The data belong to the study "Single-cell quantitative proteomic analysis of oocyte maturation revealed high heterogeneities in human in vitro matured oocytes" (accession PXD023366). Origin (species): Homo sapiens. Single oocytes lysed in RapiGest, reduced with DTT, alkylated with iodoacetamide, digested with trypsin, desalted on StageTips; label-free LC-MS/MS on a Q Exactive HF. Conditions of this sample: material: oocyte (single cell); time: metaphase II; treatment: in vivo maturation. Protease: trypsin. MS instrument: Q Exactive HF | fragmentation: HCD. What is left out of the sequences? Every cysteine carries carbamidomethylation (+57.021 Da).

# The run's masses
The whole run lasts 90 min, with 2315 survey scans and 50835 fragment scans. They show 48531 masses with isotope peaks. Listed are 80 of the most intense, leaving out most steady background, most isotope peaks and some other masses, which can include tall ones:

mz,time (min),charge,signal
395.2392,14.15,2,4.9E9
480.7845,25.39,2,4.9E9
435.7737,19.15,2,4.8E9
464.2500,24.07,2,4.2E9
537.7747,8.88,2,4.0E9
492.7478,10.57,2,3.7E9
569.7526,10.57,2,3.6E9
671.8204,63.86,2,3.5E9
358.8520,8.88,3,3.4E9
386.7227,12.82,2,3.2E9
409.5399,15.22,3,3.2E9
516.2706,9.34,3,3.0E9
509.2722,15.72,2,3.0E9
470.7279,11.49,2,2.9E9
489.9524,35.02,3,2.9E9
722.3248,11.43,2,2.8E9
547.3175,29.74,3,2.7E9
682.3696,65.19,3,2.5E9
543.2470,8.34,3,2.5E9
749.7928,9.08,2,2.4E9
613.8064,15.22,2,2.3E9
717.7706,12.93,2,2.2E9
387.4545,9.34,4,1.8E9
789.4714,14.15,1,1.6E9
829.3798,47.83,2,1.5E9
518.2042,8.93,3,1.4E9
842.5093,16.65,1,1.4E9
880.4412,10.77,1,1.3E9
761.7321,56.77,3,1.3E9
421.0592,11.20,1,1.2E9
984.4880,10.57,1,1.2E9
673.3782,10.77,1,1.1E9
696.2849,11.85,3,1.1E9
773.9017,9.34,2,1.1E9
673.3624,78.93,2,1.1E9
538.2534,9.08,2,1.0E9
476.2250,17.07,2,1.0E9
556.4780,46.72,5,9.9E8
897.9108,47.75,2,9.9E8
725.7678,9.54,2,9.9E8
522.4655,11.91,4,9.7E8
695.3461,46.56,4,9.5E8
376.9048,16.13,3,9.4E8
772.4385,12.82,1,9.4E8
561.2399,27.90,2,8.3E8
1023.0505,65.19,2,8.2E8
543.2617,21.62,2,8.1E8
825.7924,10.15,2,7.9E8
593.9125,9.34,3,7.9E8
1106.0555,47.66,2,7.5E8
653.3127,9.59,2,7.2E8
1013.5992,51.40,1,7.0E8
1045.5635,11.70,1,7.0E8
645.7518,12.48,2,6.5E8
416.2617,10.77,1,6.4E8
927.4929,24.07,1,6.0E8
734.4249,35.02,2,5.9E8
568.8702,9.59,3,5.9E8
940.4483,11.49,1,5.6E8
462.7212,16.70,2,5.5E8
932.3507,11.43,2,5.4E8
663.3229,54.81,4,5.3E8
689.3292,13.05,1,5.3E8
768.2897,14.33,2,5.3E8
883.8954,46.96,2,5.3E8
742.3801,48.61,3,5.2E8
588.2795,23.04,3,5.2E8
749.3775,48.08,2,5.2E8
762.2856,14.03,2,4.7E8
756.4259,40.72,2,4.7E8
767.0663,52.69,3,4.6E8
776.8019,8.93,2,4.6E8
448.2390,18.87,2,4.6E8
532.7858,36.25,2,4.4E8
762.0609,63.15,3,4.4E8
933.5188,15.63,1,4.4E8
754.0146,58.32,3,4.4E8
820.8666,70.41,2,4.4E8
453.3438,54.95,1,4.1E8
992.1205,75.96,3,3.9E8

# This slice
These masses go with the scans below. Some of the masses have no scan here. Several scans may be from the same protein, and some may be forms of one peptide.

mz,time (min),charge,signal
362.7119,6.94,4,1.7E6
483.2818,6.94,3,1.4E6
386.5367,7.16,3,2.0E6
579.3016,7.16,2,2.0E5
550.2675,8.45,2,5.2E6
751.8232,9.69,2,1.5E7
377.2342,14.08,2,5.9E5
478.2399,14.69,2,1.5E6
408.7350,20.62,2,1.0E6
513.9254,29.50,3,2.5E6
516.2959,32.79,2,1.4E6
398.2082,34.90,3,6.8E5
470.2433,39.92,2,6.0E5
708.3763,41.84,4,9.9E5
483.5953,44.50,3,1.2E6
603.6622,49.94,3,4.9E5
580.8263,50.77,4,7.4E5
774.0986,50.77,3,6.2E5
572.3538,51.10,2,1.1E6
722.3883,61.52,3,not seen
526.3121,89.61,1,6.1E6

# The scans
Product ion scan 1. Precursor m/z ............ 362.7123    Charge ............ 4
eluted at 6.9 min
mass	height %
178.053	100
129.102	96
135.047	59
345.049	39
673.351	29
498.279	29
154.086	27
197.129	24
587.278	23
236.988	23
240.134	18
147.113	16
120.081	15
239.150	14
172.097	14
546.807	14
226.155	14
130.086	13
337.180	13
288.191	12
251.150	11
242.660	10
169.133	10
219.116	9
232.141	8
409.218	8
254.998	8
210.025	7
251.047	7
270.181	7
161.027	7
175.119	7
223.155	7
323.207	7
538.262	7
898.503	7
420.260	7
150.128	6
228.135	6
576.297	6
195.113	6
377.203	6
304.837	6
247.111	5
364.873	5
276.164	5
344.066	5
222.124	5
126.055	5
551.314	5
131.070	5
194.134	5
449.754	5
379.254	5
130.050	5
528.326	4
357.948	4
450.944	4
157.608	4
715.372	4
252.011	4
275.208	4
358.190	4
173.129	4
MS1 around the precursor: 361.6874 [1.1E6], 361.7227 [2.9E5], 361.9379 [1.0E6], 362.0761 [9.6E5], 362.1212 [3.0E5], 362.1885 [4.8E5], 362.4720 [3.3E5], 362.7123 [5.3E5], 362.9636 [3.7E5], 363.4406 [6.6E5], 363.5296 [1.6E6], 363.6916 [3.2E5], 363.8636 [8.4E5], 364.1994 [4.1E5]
Fragment ions: 147.113 [y1 +K], 377.203 [y3 +TE], 576.297 [y6 +GAA], 673.351 [y7 +P], 337.180 [y7++], 898.503 [y9 +PK], 449.754 [y9++], 498.279 [y10++ +P], 546.807 [y11++ +P], 364.873 [y11+++], 228.135 [b2 +VQ], 129.102 [y1-H2O], 130.086 [y1-NH3]
Best hit: VQKPPPKPGAATEK
Match confidence: 0.99
Not ruled out: n/a

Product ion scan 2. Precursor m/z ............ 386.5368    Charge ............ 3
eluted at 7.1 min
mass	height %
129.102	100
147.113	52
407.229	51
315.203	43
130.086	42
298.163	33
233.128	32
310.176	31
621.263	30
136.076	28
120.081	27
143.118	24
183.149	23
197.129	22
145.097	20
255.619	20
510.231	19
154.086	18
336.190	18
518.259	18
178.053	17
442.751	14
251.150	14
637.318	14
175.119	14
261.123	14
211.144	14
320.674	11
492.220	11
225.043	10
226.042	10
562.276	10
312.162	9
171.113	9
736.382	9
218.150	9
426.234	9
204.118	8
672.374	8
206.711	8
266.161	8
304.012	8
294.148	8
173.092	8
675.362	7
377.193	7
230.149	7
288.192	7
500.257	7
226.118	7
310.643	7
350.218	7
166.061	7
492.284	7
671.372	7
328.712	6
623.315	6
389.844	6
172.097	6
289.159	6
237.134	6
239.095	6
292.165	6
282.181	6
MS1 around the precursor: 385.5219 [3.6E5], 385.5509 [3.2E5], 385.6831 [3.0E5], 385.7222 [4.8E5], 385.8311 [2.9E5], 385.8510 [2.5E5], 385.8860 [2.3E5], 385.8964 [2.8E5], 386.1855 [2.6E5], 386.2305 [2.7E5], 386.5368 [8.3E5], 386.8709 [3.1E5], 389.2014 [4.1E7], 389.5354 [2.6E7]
Fragment ions: 147.113 [y1 +K], 310.176 [y2 +Y], 407.229 [y3 +P], 204.118 [y3++], 266.161 [b2 +HK], 510.231 [b4 +ED], 255.619 [b4++], 623.315 [b5 +L], 312.162 [b5++], 129.102 [y1-H2O], 130.086 [y1-NH3], 292.165 [y2-H2O], 518.259 [y4-NH3], 377.193 [b3-H2O], 492.220 [b4-H2O], 136.076 [immonium Y]
Best hit: HKEDLQPYK
Match confidence: 0.99
Not ruled out: n/a

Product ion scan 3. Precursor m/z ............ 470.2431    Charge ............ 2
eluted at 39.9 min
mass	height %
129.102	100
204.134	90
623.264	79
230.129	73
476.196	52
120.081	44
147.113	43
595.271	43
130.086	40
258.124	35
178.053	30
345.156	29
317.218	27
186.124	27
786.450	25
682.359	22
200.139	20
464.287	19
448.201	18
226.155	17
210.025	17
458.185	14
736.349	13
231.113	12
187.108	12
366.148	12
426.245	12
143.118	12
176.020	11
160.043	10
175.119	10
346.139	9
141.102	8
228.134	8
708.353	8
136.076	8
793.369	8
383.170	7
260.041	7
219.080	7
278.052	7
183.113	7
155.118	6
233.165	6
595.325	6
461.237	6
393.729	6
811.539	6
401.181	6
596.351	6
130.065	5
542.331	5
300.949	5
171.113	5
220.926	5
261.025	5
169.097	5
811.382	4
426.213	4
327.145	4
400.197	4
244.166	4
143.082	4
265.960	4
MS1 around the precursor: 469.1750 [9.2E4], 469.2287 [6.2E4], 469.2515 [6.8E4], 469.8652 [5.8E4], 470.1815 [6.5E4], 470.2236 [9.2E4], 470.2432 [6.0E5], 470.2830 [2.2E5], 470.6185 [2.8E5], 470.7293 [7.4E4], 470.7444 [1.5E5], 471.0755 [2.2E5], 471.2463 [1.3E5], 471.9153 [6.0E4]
Fragment ions: no assignments
Best hit: no reliable match

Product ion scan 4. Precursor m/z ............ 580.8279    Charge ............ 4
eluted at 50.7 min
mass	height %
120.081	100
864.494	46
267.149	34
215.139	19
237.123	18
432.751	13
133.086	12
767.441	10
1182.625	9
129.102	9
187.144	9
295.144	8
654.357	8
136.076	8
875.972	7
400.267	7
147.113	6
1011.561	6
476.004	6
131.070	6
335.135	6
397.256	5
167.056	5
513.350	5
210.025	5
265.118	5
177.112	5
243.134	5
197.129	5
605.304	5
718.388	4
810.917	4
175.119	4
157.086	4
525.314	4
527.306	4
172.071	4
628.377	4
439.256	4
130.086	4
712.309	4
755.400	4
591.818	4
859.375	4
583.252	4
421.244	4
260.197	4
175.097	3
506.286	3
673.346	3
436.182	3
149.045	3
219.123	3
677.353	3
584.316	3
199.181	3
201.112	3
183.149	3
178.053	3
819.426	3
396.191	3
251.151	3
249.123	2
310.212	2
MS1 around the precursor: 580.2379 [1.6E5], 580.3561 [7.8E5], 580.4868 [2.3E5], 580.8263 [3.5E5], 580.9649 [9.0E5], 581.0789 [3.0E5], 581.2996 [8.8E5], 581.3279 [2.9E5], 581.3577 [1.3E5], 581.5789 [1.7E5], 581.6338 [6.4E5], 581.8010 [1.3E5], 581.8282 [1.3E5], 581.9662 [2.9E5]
Fragment ions: 175.119 [y1 +R], 400.267 [y3 +PK], 513.350 [y4 +I], 628.377 [y5 +D], 677.353 [y12++], 755.400 [y14++ +GV], 819.426 [y15++ +Q], 875.972 [y16++ +L], 584.316 [y16+++], 243.134 [b2 +EI], 810.917 [y15-NH3++], 439.256 [b4-H2O], 215.139 [a2], 120.081 [immonium F]
Best hit: EILTLLQGVHQGAGFQDIPKR
Match confidence: 0.90
Not ruled out: n/a

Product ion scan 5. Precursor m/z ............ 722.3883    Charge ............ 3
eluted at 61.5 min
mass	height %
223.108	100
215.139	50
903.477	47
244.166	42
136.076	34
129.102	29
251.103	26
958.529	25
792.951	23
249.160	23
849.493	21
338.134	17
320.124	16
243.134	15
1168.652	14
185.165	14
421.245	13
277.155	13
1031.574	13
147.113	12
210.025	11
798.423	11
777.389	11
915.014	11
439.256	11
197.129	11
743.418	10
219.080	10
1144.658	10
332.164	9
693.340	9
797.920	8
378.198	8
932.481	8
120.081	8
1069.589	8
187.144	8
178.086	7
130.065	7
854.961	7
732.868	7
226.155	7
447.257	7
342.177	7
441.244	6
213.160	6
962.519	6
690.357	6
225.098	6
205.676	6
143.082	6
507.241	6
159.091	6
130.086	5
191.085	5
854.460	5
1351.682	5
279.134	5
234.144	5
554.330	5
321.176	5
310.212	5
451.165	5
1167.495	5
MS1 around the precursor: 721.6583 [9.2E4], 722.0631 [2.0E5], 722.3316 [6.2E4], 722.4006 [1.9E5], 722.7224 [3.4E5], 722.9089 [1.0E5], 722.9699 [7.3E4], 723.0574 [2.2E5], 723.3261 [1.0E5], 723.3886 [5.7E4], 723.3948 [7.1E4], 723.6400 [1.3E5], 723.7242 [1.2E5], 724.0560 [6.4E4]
Fragment ions: 147.113 [y1 +K], 244.166 [y2 +P], 932.481 [y9], 797.920 [y15++], 854.460 [y16++ +L], 243.134 [b2 +EI], 129.102 [y1-H2O], 130.086 [y1-NH3], 226.155 [y2-H2O], 732.868 [y14-NH3++], 439.256 [b4-H2O], 215.139 [a2], 120.081 [immonium F], 798.423 [y15++ isotope], 854.961 [y16++ isotope]
Best hit: EILTLLQGVHQGAGFQDIPK isolated at M+1
Match confidence: 0.45
Not ruled out: EILTLLQ(deam)GVHQGAGFQDIPK, 0.20; EILTLLQGVHQ(deam)GAGFQDIPK, 0.15; something unlisted, 0.20

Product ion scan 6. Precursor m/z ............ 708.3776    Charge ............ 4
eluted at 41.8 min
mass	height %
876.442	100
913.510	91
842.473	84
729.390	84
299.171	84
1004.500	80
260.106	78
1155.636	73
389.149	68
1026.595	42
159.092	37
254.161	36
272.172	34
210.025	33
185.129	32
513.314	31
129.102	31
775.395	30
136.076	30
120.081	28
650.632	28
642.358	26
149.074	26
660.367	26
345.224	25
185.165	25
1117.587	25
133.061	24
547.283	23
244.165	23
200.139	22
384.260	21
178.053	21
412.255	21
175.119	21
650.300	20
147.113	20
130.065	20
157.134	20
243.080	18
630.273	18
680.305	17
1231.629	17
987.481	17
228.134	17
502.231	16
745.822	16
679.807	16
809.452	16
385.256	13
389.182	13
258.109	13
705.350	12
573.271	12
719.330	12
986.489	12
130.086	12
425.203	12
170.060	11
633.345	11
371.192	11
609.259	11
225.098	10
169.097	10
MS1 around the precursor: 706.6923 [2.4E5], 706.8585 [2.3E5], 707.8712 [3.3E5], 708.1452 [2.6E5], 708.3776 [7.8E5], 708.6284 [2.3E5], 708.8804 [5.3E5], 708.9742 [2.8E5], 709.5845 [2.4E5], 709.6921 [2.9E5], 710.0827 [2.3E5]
Fragment ions: 175.119 [y1 +R], 272.172 [y2 +P], 385.256 [y3 +L], 513.314 [y5 +GA], 642.358 [y6 +E], 729.390 [y7 +S], 842.473 [y8 +L], 913.510 [y9 +A], 1026.595 [y10 +L], 1155.636 [y11 +E], 185.129 [b2 +AI], 254.161 [y2-H2O], 633.345 [y12-H2O++], 157.134 [a2], 258.109 [int EGA], 371.192 [int QEL]
Best hit: AIIEEGDKEIATKM(ox)QELALSEGALPR isolated at M+2
Match confidence: 0.90
Not ruled out: n/a

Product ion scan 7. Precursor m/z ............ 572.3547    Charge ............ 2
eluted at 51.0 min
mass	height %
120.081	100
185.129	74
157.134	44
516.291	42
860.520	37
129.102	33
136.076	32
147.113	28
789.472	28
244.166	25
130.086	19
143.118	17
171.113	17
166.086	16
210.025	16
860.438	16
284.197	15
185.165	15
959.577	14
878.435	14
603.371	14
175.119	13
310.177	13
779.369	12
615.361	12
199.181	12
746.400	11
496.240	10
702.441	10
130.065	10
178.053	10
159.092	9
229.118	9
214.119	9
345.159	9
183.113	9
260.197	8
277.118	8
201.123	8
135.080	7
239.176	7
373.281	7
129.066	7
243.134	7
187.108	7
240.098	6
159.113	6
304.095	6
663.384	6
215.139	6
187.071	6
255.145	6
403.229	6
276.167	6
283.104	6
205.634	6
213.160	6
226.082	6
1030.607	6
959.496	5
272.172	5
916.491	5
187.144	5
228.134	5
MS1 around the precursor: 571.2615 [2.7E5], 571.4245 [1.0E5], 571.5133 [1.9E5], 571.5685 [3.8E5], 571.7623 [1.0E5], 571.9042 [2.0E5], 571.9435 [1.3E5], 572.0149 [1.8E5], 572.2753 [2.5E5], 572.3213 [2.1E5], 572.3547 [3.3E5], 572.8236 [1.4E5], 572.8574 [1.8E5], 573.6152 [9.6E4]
Fragment ions: 147.113 [y1 +K], 260.197 [y2 +L], 373.281 [y3 +I], 603.371 [y5 +TE], 702.441 [y6 +V], 789.472 [y7 +S], 959.577 [y9 +VA], 1030.607 [y10 +A], 185.129 [b2 +LA], 284.197 [b3 +V], 129.102 [y1-H2O], 130.086 [y1-NH3], 157.134 [a2]
Best hit: LAVASVTEILK
Match confidence: 0.99
Not ruled out: n/a

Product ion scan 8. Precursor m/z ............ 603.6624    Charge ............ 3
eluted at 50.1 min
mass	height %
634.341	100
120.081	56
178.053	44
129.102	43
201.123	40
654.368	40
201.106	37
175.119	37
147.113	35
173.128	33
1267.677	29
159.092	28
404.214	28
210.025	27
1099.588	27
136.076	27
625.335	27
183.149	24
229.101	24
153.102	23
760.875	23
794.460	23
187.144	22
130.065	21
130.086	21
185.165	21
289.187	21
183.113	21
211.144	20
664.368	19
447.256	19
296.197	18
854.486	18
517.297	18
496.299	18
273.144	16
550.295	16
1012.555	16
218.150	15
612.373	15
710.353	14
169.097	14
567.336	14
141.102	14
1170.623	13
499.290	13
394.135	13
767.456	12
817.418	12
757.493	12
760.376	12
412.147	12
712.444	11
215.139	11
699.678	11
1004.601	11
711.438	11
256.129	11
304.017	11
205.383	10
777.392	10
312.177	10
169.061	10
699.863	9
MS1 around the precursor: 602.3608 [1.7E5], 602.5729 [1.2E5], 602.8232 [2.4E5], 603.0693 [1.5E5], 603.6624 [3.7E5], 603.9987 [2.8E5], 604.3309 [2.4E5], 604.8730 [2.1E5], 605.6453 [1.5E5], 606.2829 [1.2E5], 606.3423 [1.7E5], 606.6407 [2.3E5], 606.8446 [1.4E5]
Fragment ions: 175.119 [y1 +R], 312.177 [y2 +H], 496.299 [y4 +AI], 567.336 [y5 +A], 654.368 [y6 +S], 767.456 [y7 +L], 854.486 [y8 +S], 1012.555 [y10 +GT], 1099.588 [y11 +S], 550.295 [y11++], 1170.623 [y12 +A], 1267.677 [y13 +P], 634.341 [y13++], 699.863 [y14++ +M], 201.123 [b2 +LS], 625.335 [y13-H2O++], 183.113 [b2-H2O], 296.197 [b3-H2O], 173.128 [a2], 256.129 [int PAS]
Best hit: LSLPMPASGTSLSAAIHR
Match confidence: 0.99
Not ruled out: n/a

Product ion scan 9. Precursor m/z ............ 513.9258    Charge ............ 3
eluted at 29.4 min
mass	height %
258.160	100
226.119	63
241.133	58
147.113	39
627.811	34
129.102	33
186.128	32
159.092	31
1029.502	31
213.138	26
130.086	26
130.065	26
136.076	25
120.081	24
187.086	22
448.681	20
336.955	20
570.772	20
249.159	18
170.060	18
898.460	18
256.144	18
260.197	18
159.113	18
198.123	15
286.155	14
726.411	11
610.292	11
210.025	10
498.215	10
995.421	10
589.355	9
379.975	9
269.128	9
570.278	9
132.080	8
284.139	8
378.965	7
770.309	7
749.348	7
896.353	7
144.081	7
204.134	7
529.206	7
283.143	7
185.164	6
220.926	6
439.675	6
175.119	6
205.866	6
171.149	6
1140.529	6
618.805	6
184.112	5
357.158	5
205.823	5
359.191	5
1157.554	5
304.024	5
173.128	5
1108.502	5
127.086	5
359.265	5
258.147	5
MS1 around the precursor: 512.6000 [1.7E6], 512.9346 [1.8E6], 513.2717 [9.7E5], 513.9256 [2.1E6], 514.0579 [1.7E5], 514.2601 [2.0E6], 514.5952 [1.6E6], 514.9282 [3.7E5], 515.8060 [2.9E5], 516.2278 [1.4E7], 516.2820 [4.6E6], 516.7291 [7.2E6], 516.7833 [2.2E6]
Fragment ions: 147.113 [y1 +K], 260.197 [y2 +L], 359.265 [y3 +V], 589.355 [y5 +TE], 726.411 [y6 +H], 898.460 [y8 +GD], 1029.502 [y9 +M], 1157.554 [y10 +Q], 627.811 [y11++ +P], 286.155 [b2 +WV], 129.102 [y1-H2O], 130.086 [y1-NH3], 1140.529 [y10-NH3], 570.278 [y10-H2O++], 570.772 [y10-NH3++], 618.805 [y11-H2O++], 258.160 [a2], 357.158 [int PQM], 529.206 [int PQMGD], 159.092 [immonium W]
Best hit: WVPQMGDHTEVLK
Match confidence: 0.99
Not ruled out: n/a

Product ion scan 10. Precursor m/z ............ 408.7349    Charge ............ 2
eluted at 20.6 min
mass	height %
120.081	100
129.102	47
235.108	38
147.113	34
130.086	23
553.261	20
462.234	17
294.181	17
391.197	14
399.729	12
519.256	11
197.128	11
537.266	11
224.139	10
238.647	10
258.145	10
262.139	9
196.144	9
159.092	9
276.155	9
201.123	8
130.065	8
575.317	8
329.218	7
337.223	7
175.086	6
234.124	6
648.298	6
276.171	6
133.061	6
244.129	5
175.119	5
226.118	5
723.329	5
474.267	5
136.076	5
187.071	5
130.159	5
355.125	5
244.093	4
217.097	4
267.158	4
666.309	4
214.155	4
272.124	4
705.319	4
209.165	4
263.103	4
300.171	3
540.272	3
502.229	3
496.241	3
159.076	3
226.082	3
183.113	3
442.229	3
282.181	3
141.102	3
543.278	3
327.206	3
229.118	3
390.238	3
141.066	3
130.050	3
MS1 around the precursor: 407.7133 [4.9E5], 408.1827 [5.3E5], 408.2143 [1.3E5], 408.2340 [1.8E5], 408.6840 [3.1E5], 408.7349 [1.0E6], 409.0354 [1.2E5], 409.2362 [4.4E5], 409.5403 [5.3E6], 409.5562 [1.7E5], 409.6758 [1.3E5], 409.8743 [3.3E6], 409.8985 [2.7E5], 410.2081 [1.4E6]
Fragment ions: 175.119 [y1 +R], 391.197 [y3 +SE], 462.234 [y4 +A], 575.317 [y5 +L], 224.139 [b2-H2O], 337.223 [b3-H2O], 214.155 [a2], 399.729 [parent-H2O++]
Best hit: QILASER
Match confidence: 0.45
Not ruled out: QLLASER, 0.45
I/L variants: identical fragment masses.

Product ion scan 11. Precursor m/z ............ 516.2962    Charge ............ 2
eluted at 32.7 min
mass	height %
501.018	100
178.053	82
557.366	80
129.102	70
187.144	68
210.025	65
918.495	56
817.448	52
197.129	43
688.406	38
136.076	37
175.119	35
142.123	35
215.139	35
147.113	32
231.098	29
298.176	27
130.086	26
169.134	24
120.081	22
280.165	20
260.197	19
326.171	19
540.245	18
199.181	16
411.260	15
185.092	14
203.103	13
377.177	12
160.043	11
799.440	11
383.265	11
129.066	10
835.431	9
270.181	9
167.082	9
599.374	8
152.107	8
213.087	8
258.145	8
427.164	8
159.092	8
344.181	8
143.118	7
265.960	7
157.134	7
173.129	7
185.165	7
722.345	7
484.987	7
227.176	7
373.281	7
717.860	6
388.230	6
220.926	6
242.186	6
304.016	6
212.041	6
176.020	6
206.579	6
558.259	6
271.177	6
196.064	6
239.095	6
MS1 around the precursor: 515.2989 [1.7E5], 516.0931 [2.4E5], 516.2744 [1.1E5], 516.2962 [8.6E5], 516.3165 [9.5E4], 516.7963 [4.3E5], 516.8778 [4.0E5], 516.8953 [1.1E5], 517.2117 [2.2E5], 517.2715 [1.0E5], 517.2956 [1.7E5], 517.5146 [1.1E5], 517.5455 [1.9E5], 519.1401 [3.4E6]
Fragment ions: 147.113 [y1 +K], 260.197 [y2 +I], 373.281 [y3 +I], 557.366 [y5 +PS], 688.406 [y6 +M], 817.448 [y7 +E], 918.495 [y8 +T], 215.139 [b2 +IT], 344.181 [b3 +E], 129.102 [y1-H2O], 130.086 [y1-NH3], 242.186 [y2-H2O], 270.181 [y5-H2O++], 799.440 [y7-H2O], 197.129 [b2-H2O], 326.171 [b3-H2O], 187.144 [a2], 280.165 [int PSI-H2O], 298.176 [int PSI], 411.260 [int PSII]
Best hit: ITEMPSIIK
Match confidence: 0.99
Not ruled out: n/a

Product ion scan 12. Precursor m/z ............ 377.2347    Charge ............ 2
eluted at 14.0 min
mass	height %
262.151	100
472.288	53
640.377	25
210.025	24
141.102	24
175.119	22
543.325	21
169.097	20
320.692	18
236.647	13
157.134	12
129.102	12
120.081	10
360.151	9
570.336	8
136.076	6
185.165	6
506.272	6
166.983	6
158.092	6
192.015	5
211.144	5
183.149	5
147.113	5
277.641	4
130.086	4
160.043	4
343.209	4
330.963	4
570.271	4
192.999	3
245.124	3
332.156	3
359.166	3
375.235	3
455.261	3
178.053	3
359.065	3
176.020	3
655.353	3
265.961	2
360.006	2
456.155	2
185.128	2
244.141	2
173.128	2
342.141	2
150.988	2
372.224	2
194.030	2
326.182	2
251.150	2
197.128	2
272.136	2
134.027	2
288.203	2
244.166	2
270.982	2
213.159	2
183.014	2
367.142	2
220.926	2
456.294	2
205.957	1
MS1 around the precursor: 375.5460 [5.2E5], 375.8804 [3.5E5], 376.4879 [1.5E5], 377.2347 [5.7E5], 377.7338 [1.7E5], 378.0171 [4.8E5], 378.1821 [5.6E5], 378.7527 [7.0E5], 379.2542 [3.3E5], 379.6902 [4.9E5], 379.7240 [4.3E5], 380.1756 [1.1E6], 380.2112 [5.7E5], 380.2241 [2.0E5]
Fragment ions: 175.119 [y1 +R], 288.203 [y2 +I], 375.235 [y3 +S], 472.288 [y4 +P], 236.647 [y4++], 543.325 [y5 +A], 640.377 [y6 +P], 320.692 [y6++], 211.144 [b2 +IP], 158.092 [y1-NH3], 455.261 [y4-NH3], 183.149 [a2]
Best hit: IPAPSIR
Match confidence: 0.99
Not ruled out: n/a

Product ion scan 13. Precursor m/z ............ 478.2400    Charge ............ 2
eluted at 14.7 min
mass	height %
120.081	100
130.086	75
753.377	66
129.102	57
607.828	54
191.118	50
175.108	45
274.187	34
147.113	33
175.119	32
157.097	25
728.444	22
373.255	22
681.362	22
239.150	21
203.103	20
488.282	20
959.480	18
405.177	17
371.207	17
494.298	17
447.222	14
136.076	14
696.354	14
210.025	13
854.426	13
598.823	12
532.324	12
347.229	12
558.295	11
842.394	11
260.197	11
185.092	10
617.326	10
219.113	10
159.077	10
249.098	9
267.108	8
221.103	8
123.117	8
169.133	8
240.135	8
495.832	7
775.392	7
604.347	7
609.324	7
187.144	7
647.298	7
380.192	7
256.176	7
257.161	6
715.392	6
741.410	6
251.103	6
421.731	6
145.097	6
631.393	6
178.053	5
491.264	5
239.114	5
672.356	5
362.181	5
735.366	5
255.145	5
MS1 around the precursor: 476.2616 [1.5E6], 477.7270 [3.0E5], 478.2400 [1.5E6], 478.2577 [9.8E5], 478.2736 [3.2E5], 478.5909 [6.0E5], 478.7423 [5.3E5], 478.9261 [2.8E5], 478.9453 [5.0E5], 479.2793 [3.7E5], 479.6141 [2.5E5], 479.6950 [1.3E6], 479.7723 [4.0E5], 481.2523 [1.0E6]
Fragment ions: 147.113 [y1 +K], 260.197 [y2 +L], 347.229 [y3 +S], 494.298 [y4 +F], 609.324 [y5 +D], 696.354 [y6 +S], 753.377 [y7 +G], 854.426 [y8 +T], 203.103 [b2 +TT], 129.102 [y1-H2O], 130.086 [y1-NH3], 735.366 [y7-H2O], 185.092 [b2-H2O], 175.108 [a2], 120.081 [immonium F]
Best hit: TTGSDFSLK
Match confidence: 0.99
Not ruled out: n/a
Probable second peptide in the scan: AFVRPSGTEDVVR (3+, m/z 478.26): 175.119 [y1], 219.113 [b2], 274.187 [y2], 373.255 [y3], 488.282 [y4], 617.326 [y5], 715.392 [b7], 775.392 [y7], 959.480 [y9]

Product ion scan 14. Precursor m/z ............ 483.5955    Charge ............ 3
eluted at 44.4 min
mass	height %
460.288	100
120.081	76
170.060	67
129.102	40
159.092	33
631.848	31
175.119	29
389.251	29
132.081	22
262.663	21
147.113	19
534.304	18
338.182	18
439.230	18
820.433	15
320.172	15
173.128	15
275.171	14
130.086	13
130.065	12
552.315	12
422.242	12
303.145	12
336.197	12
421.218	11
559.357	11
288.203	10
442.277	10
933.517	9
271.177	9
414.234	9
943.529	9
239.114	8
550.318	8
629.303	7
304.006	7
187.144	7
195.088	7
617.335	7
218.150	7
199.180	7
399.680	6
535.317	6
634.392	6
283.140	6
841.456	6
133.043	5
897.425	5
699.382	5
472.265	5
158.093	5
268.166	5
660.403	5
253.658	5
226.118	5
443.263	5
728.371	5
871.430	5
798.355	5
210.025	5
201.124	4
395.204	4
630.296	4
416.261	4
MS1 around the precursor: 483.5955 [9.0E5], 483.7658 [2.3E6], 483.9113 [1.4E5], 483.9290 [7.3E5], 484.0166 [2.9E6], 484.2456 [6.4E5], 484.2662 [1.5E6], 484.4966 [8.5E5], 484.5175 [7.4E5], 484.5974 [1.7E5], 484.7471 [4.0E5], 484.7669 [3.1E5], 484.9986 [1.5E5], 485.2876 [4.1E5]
Fragment ions: 147.113 [y1 +K], 218.150 [y2 +A], 275.171 [y3 +G], 422.242 [y4 +F], 268.166 [y5++ +L], 634.392 [y6 +V], 943.529 [y9 +PPD], 472.265 [y9++], 550.318 [y10++ +R], 631.848 [y11++ +Y], 129.102 [y1-H2O], 130.086 [y1-NH3], 201.124 [y2-NH3], 798.355 [b6-NH3], 399.680 [b6-NH3++], 897.425 [b7-NH3], 120.081 [immonium F], 159.092 [immonium W]
Best hit: WYRPPDVLFGAK
Match confidence: 0.99
Not ruled out: n/a

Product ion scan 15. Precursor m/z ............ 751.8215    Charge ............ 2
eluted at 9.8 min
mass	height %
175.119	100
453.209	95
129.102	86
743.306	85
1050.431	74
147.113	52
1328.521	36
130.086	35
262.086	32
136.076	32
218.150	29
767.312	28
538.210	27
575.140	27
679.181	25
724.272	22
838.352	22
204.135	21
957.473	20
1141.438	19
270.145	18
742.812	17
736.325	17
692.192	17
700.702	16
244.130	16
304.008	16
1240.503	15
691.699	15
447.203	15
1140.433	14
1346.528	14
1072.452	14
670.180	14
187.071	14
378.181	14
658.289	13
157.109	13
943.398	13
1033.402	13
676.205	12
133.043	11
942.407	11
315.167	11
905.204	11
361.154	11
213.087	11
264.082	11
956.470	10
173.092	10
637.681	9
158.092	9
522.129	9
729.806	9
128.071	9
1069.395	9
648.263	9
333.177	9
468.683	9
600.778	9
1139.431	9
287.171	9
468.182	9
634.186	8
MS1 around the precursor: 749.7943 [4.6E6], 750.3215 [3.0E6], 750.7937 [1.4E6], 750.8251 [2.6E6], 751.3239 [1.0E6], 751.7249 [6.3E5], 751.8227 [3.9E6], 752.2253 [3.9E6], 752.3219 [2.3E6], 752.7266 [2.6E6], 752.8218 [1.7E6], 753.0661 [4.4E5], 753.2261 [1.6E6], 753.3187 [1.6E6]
Fragment ions: 175.119 [y1 +R], 453.209 [y3 +YD], 736.325 [y6 +APD], 1346.528 [y11], 767.312 [b6], 838.352 [b7 +A], 1050.431 [b9 +PD], 1328.521 [b11 +YD], 157.109 [y1-H2O], 158.092 [y1-NH3], 648.263 [y5-NH3], 1033.402 [b9-NH3], 742.812 [parent-H2O++], 743.306 [parent-NH3++], 133.043 [immonium C(cam)], 136.076 [immonium Y]
Best hit: RYTCGEAPDYDR
Match confidence: 0.90
Not ruled out: n/a

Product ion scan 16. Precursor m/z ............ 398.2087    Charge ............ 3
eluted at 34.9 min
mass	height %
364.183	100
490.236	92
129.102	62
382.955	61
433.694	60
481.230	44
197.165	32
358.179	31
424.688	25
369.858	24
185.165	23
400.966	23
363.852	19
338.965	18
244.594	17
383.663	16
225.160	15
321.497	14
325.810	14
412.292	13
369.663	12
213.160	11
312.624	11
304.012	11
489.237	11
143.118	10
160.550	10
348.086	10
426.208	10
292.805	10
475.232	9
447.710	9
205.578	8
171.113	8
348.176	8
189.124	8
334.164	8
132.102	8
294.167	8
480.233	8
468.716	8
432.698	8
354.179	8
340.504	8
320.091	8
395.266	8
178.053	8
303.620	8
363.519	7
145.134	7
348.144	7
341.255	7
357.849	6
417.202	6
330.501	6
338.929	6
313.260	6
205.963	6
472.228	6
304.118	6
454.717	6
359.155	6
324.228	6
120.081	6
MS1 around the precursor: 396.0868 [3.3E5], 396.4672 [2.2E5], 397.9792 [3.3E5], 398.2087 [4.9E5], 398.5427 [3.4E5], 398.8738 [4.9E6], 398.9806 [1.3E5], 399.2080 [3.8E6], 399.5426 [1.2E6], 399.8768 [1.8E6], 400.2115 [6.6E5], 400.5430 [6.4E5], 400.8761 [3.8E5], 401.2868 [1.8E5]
Fragment ions: no assignments
Best hit: unidentified

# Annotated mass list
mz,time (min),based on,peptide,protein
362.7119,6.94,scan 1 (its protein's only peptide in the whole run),VQKPPPKPGAATEK,H1-8 (rests on one peptide)
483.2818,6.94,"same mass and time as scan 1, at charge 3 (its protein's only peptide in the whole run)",VQKPPPKPGAATEK,H1-8 (rests on one peptide)
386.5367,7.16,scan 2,HKEDLQPYK,DNAJC13
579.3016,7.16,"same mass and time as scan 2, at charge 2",HKEDLQPYK,DNAJC13
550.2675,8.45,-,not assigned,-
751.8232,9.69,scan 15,RYTCGEAPDYDR,GSTM3
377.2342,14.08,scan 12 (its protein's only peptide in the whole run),IPAPSIR,HIDE1 (rests on one peptide)
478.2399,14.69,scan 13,TTGSDFSLK,C3orf33
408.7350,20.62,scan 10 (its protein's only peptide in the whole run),QILASER (I or L uncertain),USP6 (or a close relative) (rests on one peptide)
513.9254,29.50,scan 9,WVPQMGDHTEVLK,HMGCL
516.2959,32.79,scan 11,ITEMPSIIK,DNAJC13
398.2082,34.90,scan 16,not assigned,-
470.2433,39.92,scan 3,not assigned,-
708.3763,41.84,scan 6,AIIEEGDKEIATKM(ox)QELALSEGALPR isolated at M+2,DNAJC13
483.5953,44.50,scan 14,WYRPPDVLFGAK,CDK5
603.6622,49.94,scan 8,LSLPMPASGTSLSAAIHR,GRB7
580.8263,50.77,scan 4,EILTLLQGVHQGAGFQDIPKR,TSN
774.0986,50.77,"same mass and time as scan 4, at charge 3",EILTLLQGVHQGAGFQDIPKR,TSN
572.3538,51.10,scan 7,LAVASVTEILK,DNAJC13
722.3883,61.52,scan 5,EILTLLQGVHQGAGFQDIPK isolated at M+1 (modification uncertain),TSN
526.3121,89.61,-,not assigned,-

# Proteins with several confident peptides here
- Scans 2, 6, 7 and 11: 4 peptides of DnaJ homolog subfamily C member 13 (DNAJC13, O75165). These scans cover residues 587-612, 1383-1391, 1494-1502 and 1621-1631 of its 2243 residues.
- Scans 4 and 5: 2 peptides of Translin (TSN, Q15631). These scans cover residues 37-57 of its 228 residues.